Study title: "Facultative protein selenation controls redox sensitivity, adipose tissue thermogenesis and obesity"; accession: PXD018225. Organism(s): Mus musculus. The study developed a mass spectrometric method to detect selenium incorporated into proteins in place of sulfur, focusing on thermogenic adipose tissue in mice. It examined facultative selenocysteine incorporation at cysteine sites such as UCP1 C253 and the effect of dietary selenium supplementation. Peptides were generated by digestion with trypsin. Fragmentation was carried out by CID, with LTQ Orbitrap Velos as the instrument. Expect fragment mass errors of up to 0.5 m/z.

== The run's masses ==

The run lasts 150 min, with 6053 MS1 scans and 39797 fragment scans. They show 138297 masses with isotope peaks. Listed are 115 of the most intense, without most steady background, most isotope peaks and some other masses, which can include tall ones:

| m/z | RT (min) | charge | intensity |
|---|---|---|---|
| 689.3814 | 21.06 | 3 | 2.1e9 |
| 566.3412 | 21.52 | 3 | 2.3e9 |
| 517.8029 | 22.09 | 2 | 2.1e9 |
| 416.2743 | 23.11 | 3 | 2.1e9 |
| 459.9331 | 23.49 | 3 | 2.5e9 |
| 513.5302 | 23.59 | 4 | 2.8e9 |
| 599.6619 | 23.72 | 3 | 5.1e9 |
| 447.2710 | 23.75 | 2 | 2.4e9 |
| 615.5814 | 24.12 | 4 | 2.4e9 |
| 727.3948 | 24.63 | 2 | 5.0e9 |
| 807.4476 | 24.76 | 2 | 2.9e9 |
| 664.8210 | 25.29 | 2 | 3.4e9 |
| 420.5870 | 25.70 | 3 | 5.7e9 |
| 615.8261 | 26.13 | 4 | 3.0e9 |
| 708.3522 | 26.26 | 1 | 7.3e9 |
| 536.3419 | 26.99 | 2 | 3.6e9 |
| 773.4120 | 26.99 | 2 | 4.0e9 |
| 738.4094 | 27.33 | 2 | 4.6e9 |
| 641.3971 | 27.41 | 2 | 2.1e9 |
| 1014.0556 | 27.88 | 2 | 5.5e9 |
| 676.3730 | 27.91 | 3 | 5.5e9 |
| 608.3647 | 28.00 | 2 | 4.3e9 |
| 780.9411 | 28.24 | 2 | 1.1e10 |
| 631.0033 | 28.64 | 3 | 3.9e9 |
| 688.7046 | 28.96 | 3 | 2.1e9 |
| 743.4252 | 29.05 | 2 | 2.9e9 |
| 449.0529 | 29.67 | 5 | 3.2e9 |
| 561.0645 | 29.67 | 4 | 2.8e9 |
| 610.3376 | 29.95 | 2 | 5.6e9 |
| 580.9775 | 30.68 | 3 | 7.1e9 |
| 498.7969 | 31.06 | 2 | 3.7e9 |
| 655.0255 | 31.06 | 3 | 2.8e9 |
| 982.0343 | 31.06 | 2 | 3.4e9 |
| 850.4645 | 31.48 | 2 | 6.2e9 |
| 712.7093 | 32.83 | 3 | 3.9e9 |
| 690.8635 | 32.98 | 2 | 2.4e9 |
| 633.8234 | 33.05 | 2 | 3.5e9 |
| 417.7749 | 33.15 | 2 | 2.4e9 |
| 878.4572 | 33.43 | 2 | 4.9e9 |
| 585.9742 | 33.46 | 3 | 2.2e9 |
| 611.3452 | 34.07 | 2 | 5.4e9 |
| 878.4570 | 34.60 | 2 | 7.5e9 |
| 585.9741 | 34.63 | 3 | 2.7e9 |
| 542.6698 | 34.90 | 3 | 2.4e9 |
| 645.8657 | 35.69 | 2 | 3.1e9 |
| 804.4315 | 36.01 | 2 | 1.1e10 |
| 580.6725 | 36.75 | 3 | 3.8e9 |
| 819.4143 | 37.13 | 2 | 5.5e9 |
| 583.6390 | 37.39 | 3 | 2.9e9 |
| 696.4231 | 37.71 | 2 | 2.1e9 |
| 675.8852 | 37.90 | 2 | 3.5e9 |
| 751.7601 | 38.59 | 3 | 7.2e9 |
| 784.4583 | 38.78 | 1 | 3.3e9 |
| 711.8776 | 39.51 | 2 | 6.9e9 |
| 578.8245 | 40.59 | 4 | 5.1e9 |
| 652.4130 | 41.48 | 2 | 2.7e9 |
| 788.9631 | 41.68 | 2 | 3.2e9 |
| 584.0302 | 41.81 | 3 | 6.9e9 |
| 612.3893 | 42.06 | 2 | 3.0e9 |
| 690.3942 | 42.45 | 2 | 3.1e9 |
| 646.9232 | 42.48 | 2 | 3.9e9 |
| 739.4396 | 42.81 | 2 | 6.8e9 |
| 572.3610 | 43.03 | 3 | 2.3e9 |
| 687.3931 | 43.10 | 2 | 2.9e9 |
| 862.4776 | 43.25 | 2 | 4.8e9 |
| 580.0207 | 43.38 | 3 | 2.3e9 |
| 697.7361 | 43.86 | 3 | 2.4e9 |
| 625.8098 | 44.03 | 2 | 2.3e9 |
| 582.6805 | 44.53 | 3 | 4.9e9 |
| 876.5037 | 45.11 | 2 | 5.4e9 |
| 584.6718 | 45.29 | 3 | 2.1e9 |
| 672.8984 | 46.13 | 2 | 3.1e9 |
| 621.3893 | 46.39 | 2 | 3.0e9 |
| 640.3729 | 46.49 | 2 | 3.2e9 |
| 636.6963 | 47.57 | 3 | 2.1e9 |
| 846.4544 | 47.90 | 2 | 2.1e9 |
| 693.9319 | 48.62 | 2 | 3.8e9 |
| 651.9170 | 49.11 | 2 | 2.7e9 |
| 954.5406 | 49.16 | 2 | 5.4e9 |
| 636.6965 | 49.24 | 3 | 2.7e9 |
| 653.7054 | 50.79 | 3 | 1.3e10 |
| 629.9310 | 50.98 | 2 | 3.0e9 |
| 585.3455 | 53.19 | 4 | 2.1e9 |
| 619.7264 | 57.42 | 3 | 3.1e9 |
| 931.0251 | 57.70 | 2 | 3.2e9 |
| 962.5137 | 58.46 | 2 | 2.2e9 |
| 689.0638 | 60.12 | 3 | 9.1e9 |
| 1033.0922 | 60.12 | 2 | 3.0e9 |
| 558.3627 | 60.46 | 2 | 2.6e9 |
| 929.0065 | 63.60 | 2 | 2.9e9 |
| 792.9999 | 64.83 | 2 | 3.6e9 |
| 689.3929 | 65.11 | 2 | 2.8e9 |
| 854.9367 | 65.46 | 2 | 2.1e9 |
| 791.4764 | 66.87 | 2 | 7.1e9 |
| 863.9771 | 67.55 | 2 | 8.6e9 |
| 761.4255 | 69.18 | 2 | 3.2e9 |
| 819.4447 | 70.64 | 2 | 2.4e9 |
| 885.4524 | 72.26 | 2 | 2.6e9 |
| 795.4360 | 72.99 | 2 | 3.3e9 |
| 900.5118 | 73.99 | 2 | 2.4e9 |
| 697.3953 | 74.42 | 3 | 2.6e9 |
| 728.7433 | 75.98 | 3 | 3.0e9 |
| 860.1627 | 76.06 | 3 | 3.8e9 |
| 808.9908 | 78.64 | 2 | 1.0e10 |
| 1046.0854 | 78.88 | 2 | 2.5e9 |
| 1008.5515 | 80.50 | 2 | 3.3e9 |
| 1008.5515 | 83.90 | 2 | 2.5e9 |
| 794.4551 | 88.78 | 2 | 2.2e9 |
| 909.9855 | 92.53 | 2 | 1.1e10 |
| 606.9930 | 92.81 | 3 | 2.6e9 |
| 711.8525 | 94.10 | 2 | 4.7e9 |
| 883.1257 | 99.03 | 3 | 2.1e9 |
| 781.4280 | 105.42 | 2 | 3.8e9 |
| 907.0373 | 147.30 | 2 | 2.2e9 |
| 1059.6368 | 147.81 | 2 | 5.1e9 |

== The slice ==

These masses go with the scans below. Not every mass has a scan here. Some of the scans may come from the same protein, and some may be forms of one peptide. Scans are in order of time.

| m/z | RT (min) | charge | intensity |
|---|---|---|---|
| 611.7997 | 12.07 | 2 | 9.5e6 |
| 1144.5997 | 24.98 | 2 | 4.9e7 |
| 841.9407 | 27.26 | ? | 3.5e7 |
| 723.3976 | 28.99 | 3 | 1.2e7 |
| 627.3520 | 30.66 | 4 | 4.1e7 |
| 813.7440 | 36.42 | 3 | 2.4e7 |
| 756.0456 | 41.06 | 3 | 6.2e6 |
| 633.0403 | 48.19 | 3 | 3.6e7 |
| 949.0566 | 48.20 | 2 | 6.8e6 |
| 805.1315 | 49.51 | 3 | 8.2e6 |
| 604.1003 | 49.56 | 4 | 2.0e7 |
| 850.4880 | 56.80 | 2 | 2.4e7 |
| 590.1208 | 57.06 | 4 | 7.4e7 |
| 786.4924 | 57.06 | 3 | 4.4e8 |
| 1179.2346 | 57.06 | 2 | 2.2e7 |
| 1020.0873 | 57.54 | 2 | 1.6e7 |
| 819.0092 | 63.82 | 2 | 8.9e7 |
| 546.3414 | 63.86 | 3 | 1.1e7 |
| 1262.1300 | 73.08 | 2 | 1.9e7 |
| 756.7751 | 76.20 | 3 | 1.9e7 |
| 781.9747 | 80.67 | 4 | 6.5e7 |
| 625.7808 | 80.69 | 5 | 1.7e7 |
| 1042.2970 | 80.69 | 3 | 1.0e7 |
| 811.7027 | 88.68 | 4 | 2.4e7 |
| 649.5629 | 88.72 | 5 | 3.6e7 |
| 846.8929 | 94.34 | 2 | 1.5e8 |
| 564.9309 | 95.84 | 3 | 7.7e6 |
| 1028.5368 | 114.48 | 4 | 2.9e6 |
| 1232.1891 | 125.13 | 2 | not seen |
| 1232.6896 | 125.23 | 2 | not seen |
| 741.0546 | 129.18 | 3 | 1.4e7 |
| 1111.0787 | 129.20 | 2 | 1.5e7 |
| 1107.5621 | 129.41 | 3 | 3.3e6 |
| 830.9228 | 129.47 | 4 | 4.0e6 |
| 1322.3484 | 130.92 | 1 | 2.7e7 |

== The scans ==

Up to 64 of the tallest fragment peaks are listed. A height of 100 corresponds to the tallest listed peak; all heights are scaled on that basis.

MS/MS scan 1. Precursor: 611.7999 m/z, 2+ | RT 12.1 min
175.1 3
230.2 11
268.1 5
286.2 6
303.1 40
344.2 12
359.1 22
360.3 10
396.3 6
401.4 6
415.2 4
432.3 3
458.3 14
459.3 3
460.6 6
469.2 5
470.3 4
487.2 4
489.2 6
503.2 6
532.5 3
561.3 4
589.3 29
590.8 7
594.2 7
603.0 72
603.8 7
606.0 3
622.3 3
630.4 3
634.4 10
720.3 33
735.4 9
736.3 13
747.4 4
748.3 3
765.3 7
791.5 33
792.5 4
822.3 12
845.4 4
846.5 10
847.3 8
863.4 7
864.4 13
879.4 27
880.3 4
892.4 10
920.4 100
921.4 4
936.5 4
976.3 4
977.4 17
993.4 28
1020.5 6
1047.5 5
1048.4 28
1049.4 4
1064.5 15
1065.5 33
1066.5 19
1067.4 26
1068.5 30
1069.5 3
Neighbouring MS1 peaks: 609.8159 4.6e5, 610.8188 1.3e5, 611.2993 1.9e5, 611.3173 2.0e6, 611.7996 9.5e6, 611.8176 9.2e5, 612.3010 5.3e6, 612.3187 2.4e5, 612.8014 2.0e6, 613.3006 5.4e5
Potential peptides:
#1 (tmt)-NGGMMAEGAR 99%
Ion assignments: y1 (175.1) | y3 (303.1) | y4 (432.3) | y5 (503.2) | y6 (634.4) | y7 (765.3) | y8 (822.3) | y9 (879.4) | b1 (344.2) | b3 (458.3) | b4 (589.3) | b5 (720.3) | b6 (791.5) | b7 (920.4) | b8 (977.4) | b9 (1048.4) | y4-NH3 (415.2) | y7-H2O (747.4) | a4 (561.3) | a7 (892.4) | a9 (1020.5) | prec-H2O 2+ (603.0) | b3 isotope (459.3) | b6 isotope (792.5) | y9 isotope (880.3) | b7 isotope (921.4) | b9 isotope (1049.4)

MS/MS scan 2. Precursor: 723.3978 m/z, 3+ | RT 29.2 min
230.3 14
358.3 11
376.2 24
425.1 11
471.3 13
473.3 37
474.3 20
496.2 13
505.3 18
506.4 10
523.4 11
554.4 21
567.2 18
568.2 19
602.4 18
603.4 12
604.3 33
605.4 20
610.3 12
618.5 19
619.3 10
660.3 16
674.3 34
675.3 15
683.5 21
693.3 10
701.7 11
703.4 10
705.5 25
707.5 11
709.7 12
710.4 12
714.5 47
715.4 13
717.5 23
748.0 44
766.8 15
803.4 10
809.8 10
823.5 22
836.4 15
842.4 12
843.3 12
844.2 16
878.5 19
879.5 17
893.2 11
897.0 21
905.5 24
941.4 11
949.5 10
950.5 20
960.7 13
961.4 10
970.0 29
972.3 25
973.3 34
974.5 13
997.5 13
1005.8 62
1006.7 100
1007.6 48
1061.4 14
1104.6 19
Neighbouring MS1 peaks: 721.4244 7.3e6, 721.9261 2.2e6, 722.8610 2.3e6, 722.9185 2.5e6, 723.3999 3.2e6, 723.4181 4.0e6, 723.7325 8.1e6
Potential peptides:
#1 (tmt)-EAEDEEEK(tmt)NLFK(tmt) 99%
Ion assignments: y1 (376.2) | y2 (523.4) | y7 2+ (683.5) | y8 2+ (748.0) | y11 2+ (905.5) | y11 3+ (604.3) | b4 (674.3) | b5 (803.4) | b7 (1061.4) | b9 2+ (766.8) | b10 2+ (823.5) | y1-H2O (358.3) | y2-H2O (505.3) | prec-H2O 3+ (717.5) | b4 isotope (675.3)

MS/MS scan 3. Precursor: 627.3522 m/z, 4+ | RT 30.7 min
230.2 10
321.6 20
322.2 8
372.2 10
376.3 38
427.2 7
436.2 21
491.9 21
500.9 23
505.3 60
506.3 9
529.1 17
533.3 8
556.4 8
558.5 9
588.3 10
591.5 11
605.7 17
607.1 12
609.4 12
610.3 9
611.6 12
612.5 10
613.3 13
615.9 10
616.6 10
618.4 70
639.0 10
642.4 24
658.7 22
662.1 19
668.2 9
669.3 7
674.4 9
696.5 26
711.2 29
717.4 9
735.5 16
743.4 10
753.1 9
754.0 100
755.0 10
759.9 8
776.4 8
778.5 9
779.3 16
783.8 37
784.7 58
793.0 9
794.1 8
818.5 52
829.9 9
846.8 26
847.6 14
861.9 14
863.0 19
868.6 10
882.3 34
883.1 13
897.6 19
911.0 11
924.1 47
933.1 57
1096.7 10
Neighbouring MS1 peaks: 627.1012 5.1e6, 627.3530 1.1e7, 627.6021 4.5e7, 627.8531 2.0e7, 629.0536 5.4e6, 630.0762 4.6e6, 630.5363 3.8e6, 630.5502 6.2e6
Potential peptides:
#1 (tmt)-GTLSFIAK(tmt)DDEGATHEK(tmt) 99%
Ion assignments: y1 (376.3) | y2 (505.3) | y3 (642.4) | y4 (743.4) | y4 2+ (372.2) | y7 2+ (500.9) | y8 2+ (558.5) | y9 2+ (615.9) | y11 2+ (829.9) | b4 (588.3) | b8 2+ (639.0) | b9 2+ (696.5) | b10 2+ (754.0) | b11 2+ (818.5) | b13 2+ (882.3) | b14 2+ (933.1) | y6-H2O 2+ (427.2) | b5-H2O (717.4) | b14-H2O 2+ (924.1) | y2 isotope (506.3)

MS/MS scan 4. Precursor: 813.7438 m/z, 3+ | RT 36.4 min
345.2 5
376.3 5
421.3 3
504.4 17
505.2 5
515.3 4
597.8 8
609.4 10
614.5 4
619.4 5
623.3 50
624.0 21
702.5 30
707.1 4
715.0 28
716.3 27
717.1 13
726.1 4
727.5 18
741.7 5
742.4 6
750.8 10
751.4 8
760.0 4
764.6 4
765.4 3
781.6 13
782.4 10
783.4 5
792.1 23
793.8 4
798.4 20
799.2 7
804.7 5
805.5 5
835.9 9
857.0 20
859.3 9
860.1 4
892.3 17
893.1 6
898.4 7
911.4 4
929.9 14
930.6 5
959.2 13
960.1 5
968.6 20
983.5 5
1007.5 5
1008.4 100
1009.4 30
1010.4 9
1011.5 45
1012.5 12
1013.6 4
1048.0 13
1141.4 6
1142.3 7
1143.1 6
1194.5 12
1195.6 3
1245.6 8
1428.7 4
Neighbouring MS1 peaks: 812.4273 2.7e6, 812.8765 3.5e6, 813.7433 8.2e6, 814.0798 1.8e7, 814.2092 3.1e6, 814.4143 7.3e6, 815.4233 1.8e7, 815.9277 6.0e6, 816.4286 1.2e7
Potential peptides:
#1 (tmt)-N(deam)GNPNGGGLPHWPEYDQK(tmt) 70%
#2 (tmt)-NGNPN(deam)GGGLPHWPEYDQK(tmt) 25%
Same sequence; the site is what is uncertain.
Ion assignments for the first candidate: y1 (376.3) | y2 (504.4) | y3 (619.4) | y4 (782.4) | y5 (911.4) | y6 (1008.4) | y7 (1194.5) | y7 2+ (597.8) | y9 (1428.7) | y9 2+ (715.0) | y13 2+ (857.0) | y17 2+ (1048.0) | b1 (345.2) | b5 (727.5) | b8 (898.4) | b9 (1011.5) | b11 (1245.6) | b11 2+ (623.3) | b12 2+ (716.3) | b16 2+ (968.6) | y2 isotope (505.2) | y4 isotope (783.4) | y6 isotope (1009.4) | b9 isotope (1012.5) | y7 isotope (1195.6)

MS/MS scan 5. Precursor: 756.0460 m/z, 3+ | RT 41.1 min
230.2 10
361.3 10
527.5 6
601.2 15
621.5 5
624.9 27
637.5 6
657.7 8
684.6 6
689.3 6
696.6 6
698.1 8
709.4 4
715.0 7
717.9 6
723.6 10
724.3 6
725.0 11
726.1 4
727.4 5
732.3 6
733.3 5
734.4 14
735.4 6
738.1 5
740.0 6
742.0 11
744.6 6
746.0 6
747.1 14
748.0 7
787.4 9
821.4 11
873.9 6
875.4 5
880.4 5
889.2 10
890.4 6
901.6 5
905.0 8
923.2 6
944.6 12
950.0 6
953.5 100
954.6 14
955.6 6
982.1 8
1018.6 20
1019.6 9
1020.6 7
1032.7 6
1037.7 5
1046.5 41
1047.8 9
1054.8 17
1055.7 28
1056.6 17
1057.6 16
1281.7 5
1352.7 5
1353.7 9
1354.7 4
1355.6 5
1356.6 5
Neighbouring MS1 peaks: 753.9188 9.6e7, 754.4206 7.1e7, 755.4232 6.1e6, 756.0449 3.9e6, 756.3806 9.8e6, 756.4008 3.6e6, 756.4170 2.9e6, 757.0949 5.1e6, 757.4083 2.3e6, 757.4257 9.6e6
Potential peptides:
#1 (tmt)-MPSGSLSESSPRPSFWER 99%
Ion assignments: y4 (637.5) | y5 (724.3) | y6 (821.4) | y10 2+ (624.9) | y16 2+ (905.0) | y17 2+ (953.5) | b1 (361.3) | b8 (1018.6) | b12 2+ (723.6) | b15 2+ (889.2) | b16 2+ (982.1) | b17 2+ (1046.5) | y17-H2O 2+ (944.6) | b17-H2O 2+ (1037.7) | b8 isotope (1019.6)

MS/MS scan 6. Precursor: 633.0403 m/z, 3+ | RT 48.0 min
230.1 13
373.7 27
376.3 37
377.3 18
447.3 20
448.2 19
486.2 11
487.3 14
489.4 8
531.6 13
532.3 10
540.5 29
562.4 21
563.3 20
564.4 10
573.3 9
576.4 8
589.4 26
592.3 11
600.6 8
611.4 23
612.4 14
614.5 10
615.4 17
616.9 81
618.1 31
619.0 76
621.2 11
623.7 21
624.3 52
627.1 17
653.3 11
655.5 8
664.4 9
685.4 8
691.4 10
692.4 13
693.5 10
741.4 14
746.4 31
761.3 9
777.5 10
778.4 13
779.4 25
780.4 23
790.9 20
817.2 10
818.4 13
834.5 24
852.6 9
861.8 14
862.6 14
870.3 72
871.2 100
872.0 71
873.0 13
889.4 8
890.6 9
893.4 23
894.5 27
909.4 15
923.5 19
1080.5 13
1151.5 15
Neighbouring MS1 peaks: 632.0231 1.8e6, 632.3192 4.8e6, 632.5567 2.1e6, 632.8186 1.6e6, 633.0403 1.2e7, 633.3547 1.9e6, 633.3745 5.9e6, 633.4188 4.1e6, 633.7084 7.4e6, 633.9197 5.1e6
Potential peptides:
#1 (tmt)-SVAMQYLELTK(tmt)R 99%
Ion assignments: y2 (532.3) | y10 2+ (741.4) | y11 2+ (790.9) | b3 (487.3) | b4 (618.1) | b6 (909.4) | y3-H2O (615.4) | y4 2+ or b5 2+ (373.7) | y4 or b5 (746.4) | b8 or y7 (1151.5) | prec-H2O 3+ (627.1)

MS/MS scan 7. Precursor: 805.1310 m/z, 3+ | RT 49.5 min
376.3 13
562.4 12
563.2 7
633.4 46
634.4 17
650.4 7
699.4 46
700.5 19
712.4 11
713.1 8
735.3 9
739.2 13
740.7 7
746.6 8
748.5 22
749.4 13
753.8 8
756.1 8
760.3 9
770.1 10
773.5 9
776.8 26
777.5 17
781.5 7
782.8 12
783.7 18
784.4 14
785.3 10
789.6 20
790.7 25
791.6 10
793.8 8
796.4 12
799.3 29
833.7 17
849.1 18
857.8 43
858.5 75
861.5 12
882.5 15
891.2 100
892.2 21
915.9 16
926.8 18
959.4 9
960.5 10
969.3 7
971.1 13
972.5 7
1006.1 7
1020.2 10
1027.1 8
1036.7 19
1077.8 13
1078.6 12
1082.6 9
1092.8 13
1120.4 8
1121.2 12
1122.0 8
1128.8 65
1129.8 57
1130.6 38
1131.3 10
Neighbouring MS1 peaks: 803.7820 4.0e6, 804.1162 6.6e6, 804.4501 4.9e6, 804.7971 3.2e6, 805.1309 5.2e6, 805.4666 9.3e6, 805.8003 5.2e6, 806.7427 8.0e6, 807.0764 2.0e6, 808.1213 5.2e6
Potential peptides:
#1 (tmt)-LLQDHTK(tmt)EELDAWK(tmt) 99%
Ion assignments: y1 (376.3) | y2 (562.4) | y3 (633.4) | y4 (748.5) | y5 (861.5) | y8 2+ (739.2) | y9 2+ (789.6) | y10 2+ (857.8) | y11 2+ (915.9) | b4 (699.4) | b8 2+ (712.4) | b10 2+ (833.7) | b11 2+ (891.2) | b12 2+ (926.8) | y6-H2O (972.5) | y13-H2O 2+ (1027.1) | prec-H2O 3+ (799.3) | y3 isotope (634.4) | b4 isotope (700.5) | y4 isotope (749.4)

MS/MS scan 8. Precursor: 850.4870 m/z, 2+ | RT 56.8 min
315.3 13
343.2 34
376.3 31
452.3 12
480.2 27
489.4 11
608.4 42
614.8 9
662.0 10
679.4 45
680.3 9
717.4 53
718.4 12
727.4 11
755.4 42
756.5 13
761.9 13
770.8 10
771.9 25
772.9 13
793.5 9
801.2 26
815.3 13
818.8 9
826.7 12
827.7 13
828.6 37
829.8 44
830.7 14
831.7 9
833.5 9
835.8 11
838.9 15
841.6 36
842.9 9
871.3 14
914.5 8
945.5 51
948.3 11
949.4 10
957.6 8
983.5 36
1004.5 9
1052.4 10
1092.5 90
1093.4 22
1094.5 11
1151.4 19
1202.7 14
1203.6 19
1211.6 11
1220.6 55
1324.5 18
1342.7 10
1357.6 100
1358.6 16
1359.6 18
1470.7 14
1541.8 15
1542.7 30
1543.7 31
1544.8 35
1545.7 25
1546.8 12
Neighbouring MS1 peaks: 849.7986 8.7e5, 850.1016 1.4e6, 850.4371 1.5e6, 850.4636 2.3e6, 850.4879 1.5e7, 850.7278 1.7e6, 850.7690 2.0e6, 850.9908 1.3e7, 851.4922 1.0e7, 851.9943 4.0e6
Potential peptides:
#1 (tmt)-IHQFVEC(nem)LK(tmt) 99%
Ion assignments: y1 (376.3) | y2 (489.4) | y3 (717.4) | y5 (945.5) | y6 (1092.5) | y7 (1220.6) | y8 (1357.6) | y8 2+ (679.4) | b1 (343.2) | b2 (480.2) | b3 (608.4) | b4 (755.4) | b6 (983.5) | b7 (1211.6) | b8 (1324.5) | y7-NH3 (1203.6) | a1 (315.3) | a2 (452.3) | a4 (727.4) | prec-H2O 2+ (841.6) | y3 isotope (718.4) | b4 isotope (756.5) | y6 isotope (1093.4) | y8 isotope (1358.6)

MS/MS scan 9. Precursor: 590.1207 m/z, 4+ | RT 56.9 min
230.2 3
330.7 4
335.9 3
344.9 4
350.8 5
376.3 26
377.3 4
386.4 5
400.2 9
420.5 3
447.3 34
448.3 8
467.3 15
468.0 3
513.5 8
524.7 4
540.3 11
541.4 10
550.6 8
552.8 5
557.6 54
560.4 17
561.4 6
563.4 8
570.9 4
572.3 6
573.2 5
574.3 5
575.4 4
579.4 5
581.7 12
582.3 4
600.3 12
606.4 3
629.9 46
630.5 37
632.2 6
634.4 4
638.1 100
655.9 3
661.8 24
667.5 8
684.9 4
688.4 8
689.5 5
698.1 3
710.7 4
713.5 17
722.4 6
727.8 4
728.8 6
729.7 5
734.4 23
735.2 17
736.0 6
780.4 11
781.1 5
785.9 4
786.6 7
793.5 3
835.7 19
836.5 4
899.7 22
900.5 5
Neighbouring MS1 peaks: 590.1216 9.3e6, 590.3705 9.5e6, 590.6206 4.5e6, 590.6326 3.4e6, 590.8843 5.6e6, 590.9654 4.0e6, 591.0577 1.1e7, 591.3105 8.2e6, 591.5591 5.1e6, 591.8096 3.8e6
Potential peptides:
#1 (tmt)-YGIPIGAK(tmt)PTNVQLAK(tmt) 99%
Ion assignments: y1 (376.3) | y2 (447.3) | y3 (560.4) | y4 (688.4) | b3 (563.4) | b8 2+ (629.9) | b11 2+ (785.9) | b12 2+ (835.7) | b13 2+ (899.7) | y1 isotope (377.3) | y2 isotope (448.3) | y3 isotope (561.4)

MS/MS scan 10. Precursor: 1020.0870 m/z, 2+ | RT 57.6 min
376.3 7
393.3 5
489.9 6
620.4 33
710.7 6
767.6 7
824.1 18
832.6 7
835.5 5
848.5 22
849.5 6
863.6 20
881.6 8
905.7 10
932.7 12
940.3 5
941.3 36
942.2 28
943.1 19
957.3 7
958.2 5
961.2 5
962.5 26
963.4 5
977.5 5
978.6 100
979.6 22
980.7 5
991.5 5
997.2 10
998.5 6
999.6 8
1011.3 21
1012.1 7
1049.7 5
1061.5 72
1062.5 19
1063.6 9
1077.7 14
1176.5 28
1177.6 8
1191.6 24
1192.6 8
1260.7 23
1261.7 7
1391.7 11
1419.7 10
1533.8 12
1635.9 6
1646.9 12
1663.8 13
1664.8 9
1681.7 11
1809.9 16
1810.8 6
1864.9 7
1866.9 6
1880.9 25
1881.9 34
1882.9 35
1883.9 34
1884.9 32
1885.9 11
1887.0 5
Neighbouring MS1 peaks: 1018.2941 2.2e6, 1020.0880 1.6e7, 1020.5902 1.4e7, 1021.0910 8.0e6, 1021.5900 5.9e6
Potential peptides:
#1 (tmt)-YLK(tmt)DVNC(nem)PFK(tmt) 99%
Ion assignments: y1 (376.3) | y3 (620.4) | y4 (848.5) | y5 (962.5) | y6 (1061.5) | y7 (1176.5) | y8 (1533.8) | y8 2+ (767.6) | y9 (1646.9) | y9 2+ (824.1) | b1 (393.3) | b3 (863.6) | b4 (978.6) | b5 (1077.7) | b6 (1191.6) | b7 (1419.7) | b9 (1663.8) | b9 2+ (832.6) | a3 (835.5) | a5 (1049.7) | a7 (1391.7) | a9 (1635.9) | prec-H2O 2+ (1011.3) | y4 isotope (849.5) | y5 isotope (963.4) | b4 isotope (979.6) | y6 isotope (1062.5) | y7 isotope (1177.6) | b6 isotope (1192.6) | b9 isotope (1664.8)

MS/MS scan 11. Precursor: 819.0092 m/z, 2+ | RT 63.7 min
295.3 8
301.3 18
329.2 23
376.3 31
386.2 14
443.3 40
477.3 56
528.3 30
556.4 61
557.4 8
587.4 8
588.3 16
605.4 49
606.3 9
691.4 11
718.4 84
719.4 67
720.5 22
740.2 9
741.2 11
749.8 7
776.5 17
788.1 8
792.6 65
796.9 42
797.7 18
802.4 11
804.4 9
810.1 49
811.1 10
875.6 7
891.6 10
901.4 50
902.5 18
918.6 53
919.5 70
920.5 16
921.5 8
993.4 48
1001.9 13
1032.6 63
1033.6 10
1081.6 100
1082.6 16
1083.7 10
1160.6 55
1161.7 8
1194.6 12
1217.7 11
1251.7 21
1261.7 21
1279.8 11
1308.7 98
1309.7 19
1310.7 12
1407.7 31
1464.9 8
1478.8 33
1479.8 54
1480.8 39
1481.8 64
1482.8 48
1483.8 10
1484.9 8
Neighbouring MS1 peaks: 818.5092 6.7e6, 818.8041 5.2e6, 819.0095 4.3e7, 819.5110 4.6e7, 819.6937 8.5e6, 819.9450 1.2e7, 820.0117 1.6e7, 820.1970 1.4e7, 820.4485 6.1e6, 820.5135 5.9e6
Potential peptides:
#1 (tmt)-VGGIYTVLQTK(tmt) 99%
Ion assignments: y1 (376.3) | y2 (477.3) | y3 (605.4) | y4 (718.4) | y6 (918.6) | y7 (1081.6) | y8 (1194.6) | y9 (1251.7) | y10 (1308.7) | b1 (329.2) | b2 (386.2) | b3 (443.3) | b4 (556.4) | b7 (919.5) | b8 (1032.6) | b9 (1160.6) | b10 (1261.7) | y3-H2O (587.4) | y3-NH3 (588.3) | b6-H2O (802.4) | a1 (301.3) | a4 (528.3) | a5 (691.4) | prec-H2O 2+ (810.1) | b4 isotope (557.4) | y3 isotope (606.3) | b7 isotope (920.5) | b8 isotope (1033.6) | y7 isotope (1082.6) | b9 isotope (1161.7) | y10 isotope (1309.7)

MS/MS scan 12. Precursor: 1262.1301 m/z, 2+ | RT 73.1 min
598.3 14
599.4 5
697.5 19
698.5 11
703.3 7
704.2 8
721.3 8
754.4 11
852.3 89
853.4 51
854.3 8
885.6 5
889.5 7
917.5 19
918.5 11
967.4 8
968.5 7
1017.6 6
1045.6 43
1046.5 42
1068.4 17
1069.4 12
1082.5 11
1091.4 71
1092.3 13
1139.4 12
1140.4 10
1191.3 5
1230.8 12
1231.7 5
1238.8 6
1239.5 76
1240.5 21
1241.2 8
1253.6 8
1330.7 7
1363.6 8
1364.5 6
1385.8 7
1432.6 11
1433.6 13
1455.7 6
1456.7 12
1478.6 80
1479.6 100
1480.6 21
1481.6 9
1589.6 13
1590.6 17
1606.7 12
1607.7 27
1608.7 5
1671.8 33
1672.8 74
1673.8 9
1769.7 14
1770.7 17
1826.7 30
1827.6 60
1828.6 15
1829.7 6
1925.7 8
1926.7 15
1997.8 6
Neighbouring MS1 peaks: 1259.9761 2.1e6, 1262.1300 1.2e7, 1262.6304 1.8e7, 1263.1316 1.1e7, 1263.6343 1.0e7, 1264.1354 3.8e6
Potential peptides: no peptide assigned

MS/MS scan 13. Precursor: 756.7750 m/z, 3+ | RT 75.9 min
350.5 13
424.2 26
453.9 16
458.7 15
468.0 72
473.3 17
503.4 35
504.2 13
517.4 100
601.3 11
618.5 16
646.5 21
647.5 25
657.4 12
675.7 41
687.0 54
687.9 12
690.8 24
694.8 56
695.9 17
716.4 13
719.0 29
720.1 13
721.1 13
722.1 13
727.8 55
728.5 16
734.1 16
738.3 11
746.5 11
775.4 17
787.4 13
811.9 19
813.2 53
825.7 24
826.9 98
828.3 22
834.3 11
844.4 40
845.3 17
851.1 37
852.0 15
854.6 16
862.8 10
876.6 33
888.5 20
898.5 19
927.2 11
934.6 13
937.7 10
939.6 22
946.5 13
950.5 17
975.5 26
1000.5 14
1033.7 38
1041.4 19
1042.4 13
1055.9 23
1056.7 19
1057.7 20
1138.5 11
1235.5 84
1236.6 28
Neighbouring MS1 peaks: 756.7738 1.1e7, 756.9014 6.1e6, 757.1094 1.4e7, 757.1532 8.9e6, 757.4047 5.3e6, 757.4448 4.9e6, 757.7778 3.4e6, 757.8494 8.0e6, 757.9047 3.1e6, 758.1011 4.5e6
Potential peptides:
#1 (tmt)-K(tmt)IFSVPYSLEELQTR 99%
Ion assignments: y4 (517.4) | y5 (646.5) | y6 (775.4) | y7 (888.5) | y8 (975.5) | y9 (1138.5) | y10 (1235.5) | y10 2+ (618.5) | b4 (934.6) | b4 2+ (468.0) | b5 (1033.7) | b7 2+ (647.5) | b11 2+ (876.6) | y10 isotope (1236.6)

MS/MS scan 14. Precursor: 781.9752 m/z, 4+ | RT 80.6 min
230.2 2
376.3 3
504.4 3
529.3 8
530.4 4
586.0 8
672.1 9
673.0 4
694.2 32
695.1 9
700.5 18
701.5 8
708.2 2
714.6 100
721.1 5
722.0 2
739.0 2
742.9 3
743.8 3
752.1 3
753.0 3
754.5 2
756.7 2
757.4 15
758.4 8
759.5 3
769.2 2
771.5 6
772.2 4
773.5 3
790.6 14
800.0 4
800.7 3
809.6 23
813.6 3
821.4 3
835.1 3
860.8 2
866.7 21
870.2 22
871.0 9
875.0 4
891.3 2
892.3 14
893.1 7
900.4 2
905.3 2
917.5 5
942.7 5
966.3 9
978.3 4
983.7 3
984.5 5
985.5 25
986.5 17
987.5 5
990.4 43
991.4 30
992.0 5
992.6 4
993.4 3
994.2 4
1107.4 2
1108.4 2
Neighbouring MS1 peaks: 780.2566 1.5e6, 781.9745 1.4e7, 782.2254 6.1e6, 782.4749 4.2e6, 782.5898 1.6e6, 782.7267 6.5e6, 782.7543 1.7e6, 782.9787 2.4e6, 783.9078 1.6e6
Potential peptides:
#1 (tmt)-ALDIDLDK(tmt)PLADSEK(tmt)LPVQK(tmt) 99%
Ion assignments: y1 (376.3) | y2 (504.4) | y4 (700.5) | y5 (813.6) | y8 2+ (694.2) | y12 2+ (892.3) | y13 3+ (714.6) | b3 (529.3) | b5 (757.4) | b7 (985.5) | b8 2+ (672.1) | b12 2+ (870.2) | b3 isotope (530.4) | y4 isotope (701.5) | b5 isotope (758.4) | b7 isotope (986.5)

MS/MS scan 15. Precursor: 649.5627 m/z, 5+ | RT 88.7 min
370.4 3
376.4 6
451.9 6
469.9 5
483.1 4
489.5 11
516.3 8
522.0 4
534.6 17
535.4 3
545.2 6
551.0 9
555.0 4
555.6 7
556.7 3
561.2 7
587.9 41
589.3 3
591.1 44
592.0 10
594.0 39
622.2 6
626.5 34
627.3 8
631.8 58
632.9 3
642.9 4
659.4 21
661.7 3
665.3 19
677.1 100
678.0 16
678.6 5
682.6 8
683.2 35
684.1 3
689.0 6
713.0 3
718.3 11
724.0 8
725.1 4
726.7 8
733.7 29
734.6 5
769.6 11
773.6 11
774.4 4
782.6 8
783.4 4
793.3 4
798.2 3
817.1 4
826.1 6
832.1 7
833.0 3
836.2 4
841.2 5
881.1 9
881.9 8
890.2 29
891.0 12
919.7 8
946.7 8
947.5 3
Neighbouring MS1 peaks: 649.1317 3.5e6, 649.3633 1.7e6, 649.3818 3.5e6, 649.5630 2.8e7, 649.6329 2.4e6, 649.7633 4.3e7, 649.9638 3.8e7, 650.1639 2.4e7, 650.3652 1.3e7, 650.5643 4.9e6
Potential peptides:
#1 (tmt)-AAAHC(nem)AHVFTTVSQITAIEAQHLLK(tmt) 98%
Ion assignments: y1 (376.4) | y2 (489.5) | y7 2+ (534.6) | y8 2+ (591.1) | y9 2+ (626.5) | y10 2+ (677.1) | y11 2+ (733.7) | y13 2+ (841.2) | b10 2+ (682.6) | b12 2+ (782.6) | b13 3+ (551.0) | b14 2+ (890.2) | b16 3+ (665.3) | b18 3+ (726.7) | b19 3+ (769.6) | b12-H2O 2+ (773.6) | b14-H2O 2+ (881.1) | b14 3+ or y14 3+ (594.0) | b9 2+ or b15 3+ (631.8)

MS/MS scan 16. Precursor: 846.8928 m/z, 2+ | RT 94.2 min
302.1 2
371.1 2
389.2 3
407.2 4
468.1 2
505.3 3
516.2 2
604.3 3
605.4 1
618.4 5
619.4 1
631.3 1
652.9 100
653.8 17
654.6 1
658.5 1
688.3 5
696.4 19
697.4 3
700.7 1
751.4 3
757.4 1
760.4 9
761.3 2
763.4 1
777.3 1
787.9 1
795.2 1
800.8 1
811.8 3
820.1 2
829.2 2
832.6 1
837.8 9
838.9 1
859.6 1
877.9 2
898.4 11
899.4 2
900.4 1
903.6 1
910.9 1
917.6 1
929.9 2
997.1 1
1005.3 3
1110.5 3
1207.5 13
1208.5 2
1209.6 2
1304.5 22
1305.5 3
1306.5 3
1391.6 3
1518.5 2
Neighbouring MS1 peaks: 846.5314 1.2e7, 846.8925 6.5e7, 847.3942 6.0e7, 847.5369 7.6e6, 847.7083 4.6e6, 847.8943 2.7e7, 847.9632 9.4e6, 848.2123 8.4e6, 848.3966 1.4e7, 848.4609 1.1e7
Potential peptides:
#1 (ac)-MQSPPPDPLGDC(nem)LR 99%
Ion assignments: y3 (516.2) | y5 (688.3) | y7 (898.4) | y9 (1110.5) | y10 (1207.5) | y10 2+ (604.3) | y11 (1304.5) | y11 2+ (652.9) | y12 (1391.6) | y12 2+ (696.4) | y13 2+ (760.4) | b2 (302.1) | b3 (389.2) | b9 (1005.3) | y13-H2O 2+ (751.4) | b3-H2O (371.1) | prec-H2O 2+ (837.8) | y7 isotope (899.4) | y10 isotope (1208.5) | y11 isotope (1305.5)

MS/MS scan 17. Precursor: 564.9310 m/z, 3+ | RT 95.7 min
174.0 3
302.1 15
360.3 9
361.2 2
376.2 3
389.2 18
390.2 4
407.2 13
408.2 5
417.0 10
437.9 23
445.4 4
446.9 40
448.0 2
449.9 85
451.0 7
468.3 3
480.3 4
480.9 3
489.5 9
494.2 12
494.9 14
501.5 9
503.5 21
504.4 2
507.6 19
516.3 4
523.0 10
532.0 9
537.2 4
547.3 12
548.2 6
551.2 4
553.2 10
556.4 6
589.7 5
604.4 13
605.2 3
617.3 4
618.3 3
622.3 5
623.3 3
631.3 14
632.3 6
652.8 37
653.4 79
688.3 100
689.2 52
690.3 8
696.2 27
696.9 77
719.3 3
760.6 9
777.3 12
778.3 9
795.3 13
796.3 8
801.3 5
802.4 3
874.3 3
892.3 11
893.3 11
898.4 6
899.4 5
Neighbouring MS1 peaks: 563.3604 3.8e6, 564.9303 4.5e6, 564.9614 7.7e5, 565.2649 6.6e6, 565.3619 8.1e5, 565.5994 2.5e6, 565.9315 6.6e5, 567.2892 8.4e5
Same neutral mass as scan 16, in a different charge state, but 2 min later. Shared peaks include that scan's b3, y3, y5, y7, y10 2+, y11 2+, y12 2+ and y13 2+.
Potential peptides:
#1 (ac)-MQSPPPDPLGDC(nem)LR 99%
Ion assignments: y3 (516.3) | y4 (631.3) | y5 (688.3) | y6 (801.3) | y7 (898.4) | y7 2+ (449.9) | y8 2+ (507.6) | y10 2+ (604.4) | y11 2+ (652.8) | y12 2+ (696.2) | y13 2+ (760.6) | b1 (174.0) | b2 (302.1) | b3 (389.2) | b7 (795.3) | b8 (892.3) | b8 2+ (446.9) | b9 2+ (503.5) | b10 2+ (532.0) | b4-H2O (468.3) | b7-H2O (777.3) | b8-H2O 2+ (437.9) | b9-H2O 2+ (494.2) | b10-H2O 2+ (523.0) | b3 isotope (390.2) | y4 isotope (632.3) | y5 isotope (689.2) | b7 isotope (796.3) | y6 isotope (802.4)

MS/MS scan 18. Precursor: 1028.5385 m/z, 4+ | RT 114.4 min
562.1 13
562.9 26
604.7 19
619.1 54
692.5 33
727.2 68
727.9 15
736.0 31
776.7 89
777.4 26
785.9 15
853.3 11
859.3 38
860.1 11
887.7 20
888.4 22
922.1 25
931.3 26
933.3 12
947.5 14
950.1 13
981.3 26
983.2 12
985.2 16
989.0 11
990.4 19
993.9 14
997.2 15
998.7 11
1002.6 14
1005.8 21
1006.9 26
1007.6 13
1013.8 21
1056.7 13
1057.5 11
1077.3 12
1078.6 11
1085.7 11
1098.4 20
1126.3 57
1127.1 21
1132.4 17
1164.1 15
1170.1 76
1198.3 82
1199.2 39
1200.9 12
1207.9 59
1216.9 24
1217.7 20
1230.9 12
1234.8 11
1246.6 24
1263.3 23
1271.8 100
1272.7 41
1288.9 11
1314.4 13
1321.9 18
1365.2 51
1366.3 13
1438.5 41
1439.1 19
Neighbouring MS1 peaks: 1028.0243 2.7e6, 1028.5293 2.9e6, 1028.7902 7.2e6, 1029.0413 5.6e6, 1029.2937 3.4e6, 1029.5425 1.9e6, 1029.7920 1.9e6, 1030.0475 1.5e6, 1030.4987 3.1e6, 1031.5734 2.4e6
Potential peptides:
#1 (tmt)-AVIGDHGDEIFSVFGSPFLK(tmt)DGASEEETNLS(fo)K(tmt) 25%
#2 (tmt)-AVIGDHGDEIFSVFGSPFLK(tmt)DGASEEET(fo)NLSK(tmt) 5%
#3 (tmt)-AVIGDHGDEIFSVFGSPFLK(tmt)DGAS(fo)EEETNLSK(tmt) 5%
Same sequence; the site is what is uncertain.
Ion assignments for the first candidate: y16 2+ (1126.3) | y18 2+ (1198.3) | y19 2+ (1271.8) | y22 2+ (1438.5) | b10 2+ (619.1) | b11 2+ (692.5) | b12 2+ (736.0) | b15 2+ (887.7) | b16 2+ (931.3) | b27 3+ (1098.4) | b30 3+ (1207.9) | b16-H2O 2+ (922.1) | b20 3+ or b14 2+ (859.3) | y17 2+ or b29 3+ (1170.1) | y21 2+ or b22-H2O 2+ (1365.2)

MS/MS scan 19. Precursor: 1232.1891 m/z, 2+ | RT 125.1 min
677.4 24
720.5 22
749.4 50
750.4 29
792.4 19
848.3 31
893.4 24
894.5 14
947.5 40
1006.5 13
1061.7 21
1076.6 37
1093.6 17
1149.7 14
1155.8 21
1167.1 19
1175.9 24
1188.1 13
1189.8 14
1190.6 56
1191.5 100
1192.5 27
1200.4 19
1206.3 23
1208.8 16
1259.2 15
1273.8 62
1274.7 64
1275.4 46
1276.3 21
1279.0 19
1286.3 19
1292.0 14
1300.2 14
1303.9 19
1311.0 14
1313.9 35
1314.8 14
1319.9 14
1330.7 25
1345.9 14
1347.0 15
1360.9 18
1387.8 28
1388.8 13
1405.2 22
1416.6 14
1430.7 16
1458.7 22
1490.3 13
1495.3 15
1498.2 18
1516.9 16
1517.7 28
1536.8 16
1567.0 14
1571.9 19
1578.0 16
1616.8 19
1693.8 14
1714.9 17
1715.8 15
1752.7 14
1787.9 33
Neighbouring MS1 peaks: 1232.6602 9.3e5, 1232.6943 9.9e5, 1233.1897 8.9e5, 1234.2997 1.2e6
Potential peptides:
#1 (tmt)-YGLADVVENPGIITDIGMK(tmt) 99%
Ion assignments: y4 (677.4) | y5 (792.4) | y6 (893.4) | y7 (1006.5) | y10 (1273.8) | y11 (1387.8) | y12 (1516.9) | y14 (1714.9) | b5 (749.4) | b6 (848.3) | b7 (947.5) | b8 (1076.6) | b9 (1190.6) | b5 isotope (750.4) | y6 isotope (894.5) | y11 isotope (1388.8) | y14 isotope (1715.8)

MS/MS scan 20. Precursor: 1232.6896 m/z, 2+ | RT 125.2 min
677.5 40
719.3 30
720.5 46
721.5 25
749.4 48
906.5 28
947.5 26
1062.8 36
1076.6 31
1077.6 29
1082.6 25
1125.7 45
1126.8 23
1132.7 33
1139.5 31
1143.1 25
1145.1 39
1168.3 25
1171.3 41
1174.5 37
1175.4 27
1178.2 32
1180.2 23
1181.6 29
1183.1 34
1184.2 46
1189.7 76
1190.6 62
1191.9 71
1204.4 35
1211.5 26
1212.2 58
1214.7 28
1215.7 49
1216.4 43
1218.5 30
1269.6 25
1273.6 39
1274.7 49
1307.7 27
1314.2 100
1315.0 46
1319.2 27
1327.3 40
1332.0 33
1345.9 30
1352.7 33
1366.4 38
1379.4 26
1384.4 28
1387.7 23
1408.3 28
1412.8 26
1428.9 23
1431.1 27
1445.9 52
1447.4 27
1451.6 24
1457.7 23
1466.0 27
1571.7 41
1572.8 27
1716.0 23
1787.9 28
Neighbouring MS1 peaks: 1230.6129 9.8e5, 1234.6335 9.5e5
Potential peptides:
#1 (tmt)-YGLADVVENPGIITDIGMK(tmt) with an M+1 precursor 80%
Ion assignments: y4 (677.5) | y10 (1273.6) | y11 (1387.7) | b5 (749.4) | b7 (947.5) | b8 (1076.6) | b12 (1457.7) | b10-H2O (1269.6)

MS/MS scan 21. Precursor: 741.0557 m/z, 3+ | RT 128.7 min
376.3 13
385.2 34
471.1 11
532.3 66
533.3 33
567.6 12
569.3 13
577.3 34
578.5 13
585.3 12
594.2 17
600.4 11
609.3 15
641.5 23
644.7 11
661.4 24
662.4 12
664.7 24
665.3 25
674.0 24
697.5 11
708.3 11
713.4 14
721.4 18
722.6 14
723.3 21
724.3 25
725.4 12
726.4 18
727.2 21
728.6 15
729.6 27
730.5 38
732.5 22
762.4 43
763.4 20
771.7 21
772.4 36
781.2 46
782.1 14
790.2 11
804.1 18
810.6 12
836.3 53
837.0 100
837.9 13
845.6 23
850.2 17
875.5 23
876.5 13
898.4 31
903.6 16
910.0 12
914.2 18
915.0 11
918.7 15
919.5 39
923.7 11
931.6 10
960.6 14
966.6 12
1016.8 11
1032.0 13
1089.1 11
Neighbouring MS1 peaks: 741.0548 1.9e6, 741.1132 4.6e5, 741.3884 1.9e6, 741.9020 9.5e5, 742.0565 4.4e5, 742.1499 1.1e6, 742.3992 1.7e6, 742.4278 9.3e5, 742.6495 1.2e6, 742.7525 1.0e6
Potential peptides:
#1 (tmt)-YIAPC(nem)LDSELTEFPLR 99%
Ion assignments: y3 (385.2) | y4 (532.3) | y5 (661.4) | y6 (762.4) | y7 (875.5) | b3 (577.3) | b8 2+ (609.3) | b9 2+ (674.0) | b10 2+ (730.5) | b11 2+ (781.2) | b12 2+ (845.6) | b8-H2O 2+ (600.4) | b3 isotope (578.5) | y5 isotope (662.4) | y6 isotope (763.4) | y7 isotope (876.5)

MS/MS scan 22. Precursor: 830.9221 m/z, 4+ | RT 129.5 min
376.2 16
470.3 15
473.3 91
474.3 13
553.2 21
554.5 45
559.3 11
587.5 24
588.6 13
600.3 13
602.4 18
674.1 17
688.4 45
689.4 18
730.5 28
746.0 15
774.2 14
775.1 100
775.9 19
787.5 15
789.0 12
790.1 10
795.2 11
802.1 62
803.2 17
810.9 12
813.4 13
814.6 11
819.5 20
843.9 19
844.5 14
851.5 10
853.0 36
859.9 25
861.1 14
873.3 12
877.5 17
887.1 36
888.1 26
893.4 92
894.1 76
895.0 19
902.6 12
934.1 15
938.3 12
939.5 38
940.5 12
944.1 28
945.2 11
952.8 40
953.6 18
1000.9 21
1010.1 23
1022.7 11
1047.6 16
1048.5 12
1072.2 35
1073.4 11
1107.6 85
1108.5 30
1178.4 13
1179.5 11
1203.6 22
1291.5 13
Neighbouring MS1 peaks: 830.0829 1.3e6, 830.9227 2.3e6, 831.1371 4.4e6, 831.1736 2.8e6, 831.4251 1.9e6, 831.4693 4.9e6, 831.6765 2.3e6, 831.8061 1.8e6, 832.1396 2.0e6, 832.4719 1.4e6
Potential peptides:
#1 (tmt)-ETVFC(nem)LDEQELGPDLVAPAPELPAEQR 90%
Ion assignments: y5 (600.3) | y8 (939.5) | y8 2+ (470.3) | y10 (1107.6) | y10 2+ (554.5) | y11 (1178.4) | y15 2+ (802.1) | y17 2+ (887.1) | b3 (559.3) | b6 (1047.6) | b8 (1291.5) | b10 2+ (775.1) | b15 2+ (1022.7) | b16 2+ (1072.2) | b4-H2O (688.4) | b4-H2O isotope (689.4) | y8 isotope (940.5) | b6 isotope (1048.5) | y10 isotope (1108.5) | y11 isotope (1179.5)

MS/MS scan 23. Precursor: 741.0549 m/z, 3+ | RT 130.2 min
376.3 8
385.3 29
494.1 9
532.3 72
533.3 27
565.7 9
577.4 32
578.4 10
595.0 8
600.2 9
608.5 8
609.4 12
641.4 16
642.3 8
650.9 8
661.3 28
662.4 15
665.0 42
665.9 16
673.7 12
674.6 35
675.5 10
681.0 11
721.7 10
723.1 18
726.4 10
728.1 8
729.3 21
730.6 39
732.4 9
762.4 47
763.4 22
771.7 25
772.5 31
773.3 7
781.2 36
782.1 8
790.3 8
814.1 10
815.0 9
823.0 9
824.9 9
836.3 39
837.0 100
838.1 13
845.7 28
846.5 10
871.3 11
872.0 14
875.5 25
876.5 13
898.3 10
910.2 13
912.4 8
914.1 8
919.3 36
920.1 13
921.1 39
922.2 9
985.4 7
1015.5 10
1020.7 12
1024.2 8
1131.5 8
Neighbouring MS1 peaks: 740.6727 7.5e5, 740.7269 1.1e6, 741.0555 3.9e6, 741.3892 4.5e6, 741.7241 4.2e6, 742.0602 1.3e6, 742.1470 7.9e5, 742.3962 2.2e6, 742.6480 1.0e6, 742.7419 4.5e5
Same precursor as scan 21, but 2 min later. Shared peaks include that scan's b10 2+, b11 2+, b12 2+, y3, y4, y5, y6 and y7.
Potential peptides:
#1 (tmt)-YIAPC(nem)LDSELTEFPLR 99%
Ion assignments: y3 (385.3) | y4 (532.3) | y5 (661.3) | y6 (762.4) | y7 (875.5) | y13 2+ (823.0) | b3 (577.4) | b8 2+ (609.4) | b10 2+ (730.6) | b11 2+ (781.2) | b12 2+ (845.7) | b13 2+ (919.3) | b15 2+ (1024.2) | y10-H2O 2+ (595.0) | b9-H2O 2+ (665.0) | b12-H2O 2+ (836.3) | y4 isotope (533.3) | b3 isotope (578.4) | y5 isotope (662.4) | y6 isotope (763.4) | y7 isotope (876.5)

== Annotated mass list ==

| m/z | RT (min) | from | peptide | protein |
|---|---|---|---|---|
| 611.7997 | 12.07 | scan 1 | (tmt)-NGGMMAEGAR | Taco1 |
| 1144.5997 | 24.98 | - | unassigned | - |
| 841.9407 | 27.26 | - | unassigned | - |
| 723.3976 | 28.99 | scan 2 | (tmt)-EAEDEEEK(tmt)NLFK(tmt) | Taco1 |
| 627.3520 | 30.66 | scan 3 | (tmt)-GTLSFIAK(tmt)DDEGATHEK(tmt) | Ap3d1 |
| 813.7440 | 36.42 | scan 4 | (tmt)-N(deam)GNPNGGGLPHWPEYDQK(tmt) (site uncertain) | Ces1d |
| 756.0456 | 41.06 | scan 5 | (tmt)-MPSGSLSESSPRPSFWER | Zfc3h1 |
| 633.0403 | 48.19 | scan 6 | (tmt)-SVAMQYLELTK(tmt)R | Vwa8 |
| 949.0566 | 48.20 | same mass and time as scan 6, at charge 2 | (tmt)-SVAMQYLELTK(tmt)R | Vwa8 |
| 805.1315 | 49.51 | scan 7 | (tmt)-LLQDHTK(tmt)EELDAWK(tmt) | Vwa8 |
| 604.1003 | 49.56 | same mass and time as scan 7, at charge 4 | (tmt)-LLQDHTK(tmt)EELDAWK(tmt) | Vwa8 |
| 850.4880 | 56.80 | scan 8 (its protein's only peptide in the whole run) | (tmt)-IHQFVEC(nem)LK(tmt) | Abhd6 (rests on one peptide) |
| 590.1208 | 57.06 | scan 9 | (tmt)-YGIPIGAK(tmt)PTNVQLAK(tmt) | Vwa8 |
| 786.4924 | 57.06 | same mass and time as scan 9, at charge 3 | (tmt)-YGIPIGAK(tmt)PTNVQLAK(tmt) | Vwa8 |
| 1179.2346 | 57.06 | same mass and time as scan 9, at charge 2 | (tmt)-YGIPIGAK(tmt)PTNVQLAK(tmt) | Vwa8 |
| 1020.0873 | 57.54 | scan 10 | (tmt)-YLK(tmt)DVNC(nem)PFK(tmt) | RTRAF |
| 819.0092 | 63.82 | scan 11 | (tmt)-VGGIYTVLQTK(tmt) | Gys1 |
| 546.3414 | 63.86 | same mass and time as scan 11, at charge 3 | (tmt)-VGGIYTVLQTK(tmt) | Gys1 |
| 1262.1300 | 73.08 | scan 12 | unassigned | - |
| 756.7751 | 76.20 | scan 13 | (tmt)-K(tmt)IFSVPYSLEELQTR | a variant or close relative of Ugt1a6 |
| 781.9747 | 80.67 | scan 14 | (tmt)-ALDIDLDK(tmt)PLADSEK(tmt)LPVQK(tmt) | Ap3d1 |
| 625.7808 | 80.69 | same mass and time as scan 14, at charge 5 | (tmt)-ALDIDLDK(tmt)PLADSEK(tmt)LPVQK(tmt) | Ap3d1 |
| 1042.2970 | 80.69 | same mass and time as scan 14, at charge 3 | (tmt)-ALDIDLDK(tmt)PLADSEK(tmt)LPVQK(tmt) | Ap3d1 |
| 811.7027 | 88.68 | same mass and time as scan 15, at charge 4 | (tmt)-AAAHC(nem)AHVFTTVSQITAIEAQHLLK(tmt) | Gys1 |
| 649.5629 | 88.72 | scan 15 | (tmt)-AAAHC(nem)AHVFTTVSQITAIEAQHLLK(tmt) | Gys1 |
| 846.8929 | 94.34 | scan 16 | (ac)-MQSPPPDPLGDC(nem)LR | Tmem120a |
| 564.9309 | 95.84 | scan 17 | (ac)-MQSPPPDPLGDC(nem)LR | Tmem120a |
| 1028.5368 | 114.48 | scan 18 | (tmt)-AVIGDHGDEIFSVFGSPFLK(tmt)DGASEEETNLS(fo)K(tmt) (only a guess) | Ces1d, if the peptide is right |
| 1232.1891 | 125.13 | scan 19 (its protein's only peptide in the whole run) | (tmt)-YGLADVVENPGIITDIGMK(tmt) | Fbxo38 (rests on one peptide) |
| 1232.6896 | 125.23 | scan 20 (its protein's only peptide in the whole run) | (tmt)-YGLADVVENPGIITDIGMK(tmt) with an M+1 precursor (uncertain) | Fbxo38, if the peptide is right (rests on one peptide) |
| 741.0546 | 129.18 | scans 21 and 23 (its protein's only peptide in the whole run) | (tmt)-YIAPC(nem)LDSELTEFPLR | Sparc (rests on one peptide) |
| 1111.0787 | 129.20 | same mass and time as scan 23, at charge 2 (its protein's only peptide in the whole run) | (tmt)-YIAPC(nem)LDSELTEFPLR | Sparc (rests on one peptide) |
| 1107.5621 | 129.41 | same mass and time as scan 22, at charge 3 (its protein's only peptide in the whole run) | (tmt)-ETVFC(nem)LDEQELGPDLVAPAPELPAEQR | Cog8 (rests on one peptide) |
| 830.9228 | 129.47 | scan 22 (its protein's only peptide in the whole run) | (tmt)-ETVFC(nem)LDEQELGPDLVAPAPELPAEQR | Cog8 (rests on one peptide) |
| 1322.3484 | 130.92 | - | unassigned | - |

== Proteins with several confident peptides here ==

- Scans 1 and 2: 2 peptides of Translational activator of cytochrome c oxidase 1 (Taco1, Q8K0Z7). These scans cover residues 168-177 and 217-228 of its 294 residues.
- Scans 3 and 14: 2 peptides of AP-3 complex subunit delta-1 (Ap3d1, O54774). These scans cover residues 797-816 and 1065-1081 of its 1199 residues.
- Scans 6, 7 and 9: 3 peptides of von Willebrand factor A domain-containing protein 8 (Vwa8, Q8CC88). These scans cover residues 117-128, 214-227 and 1022-1037 of its 1905 residues.
- Scans 11 and 15: 2 peptides of Glycogen [starch] synthase, muscle (Gys1, Q9Z1E4). These scans cover residues 40-50 and 247-271 of its 738 residues.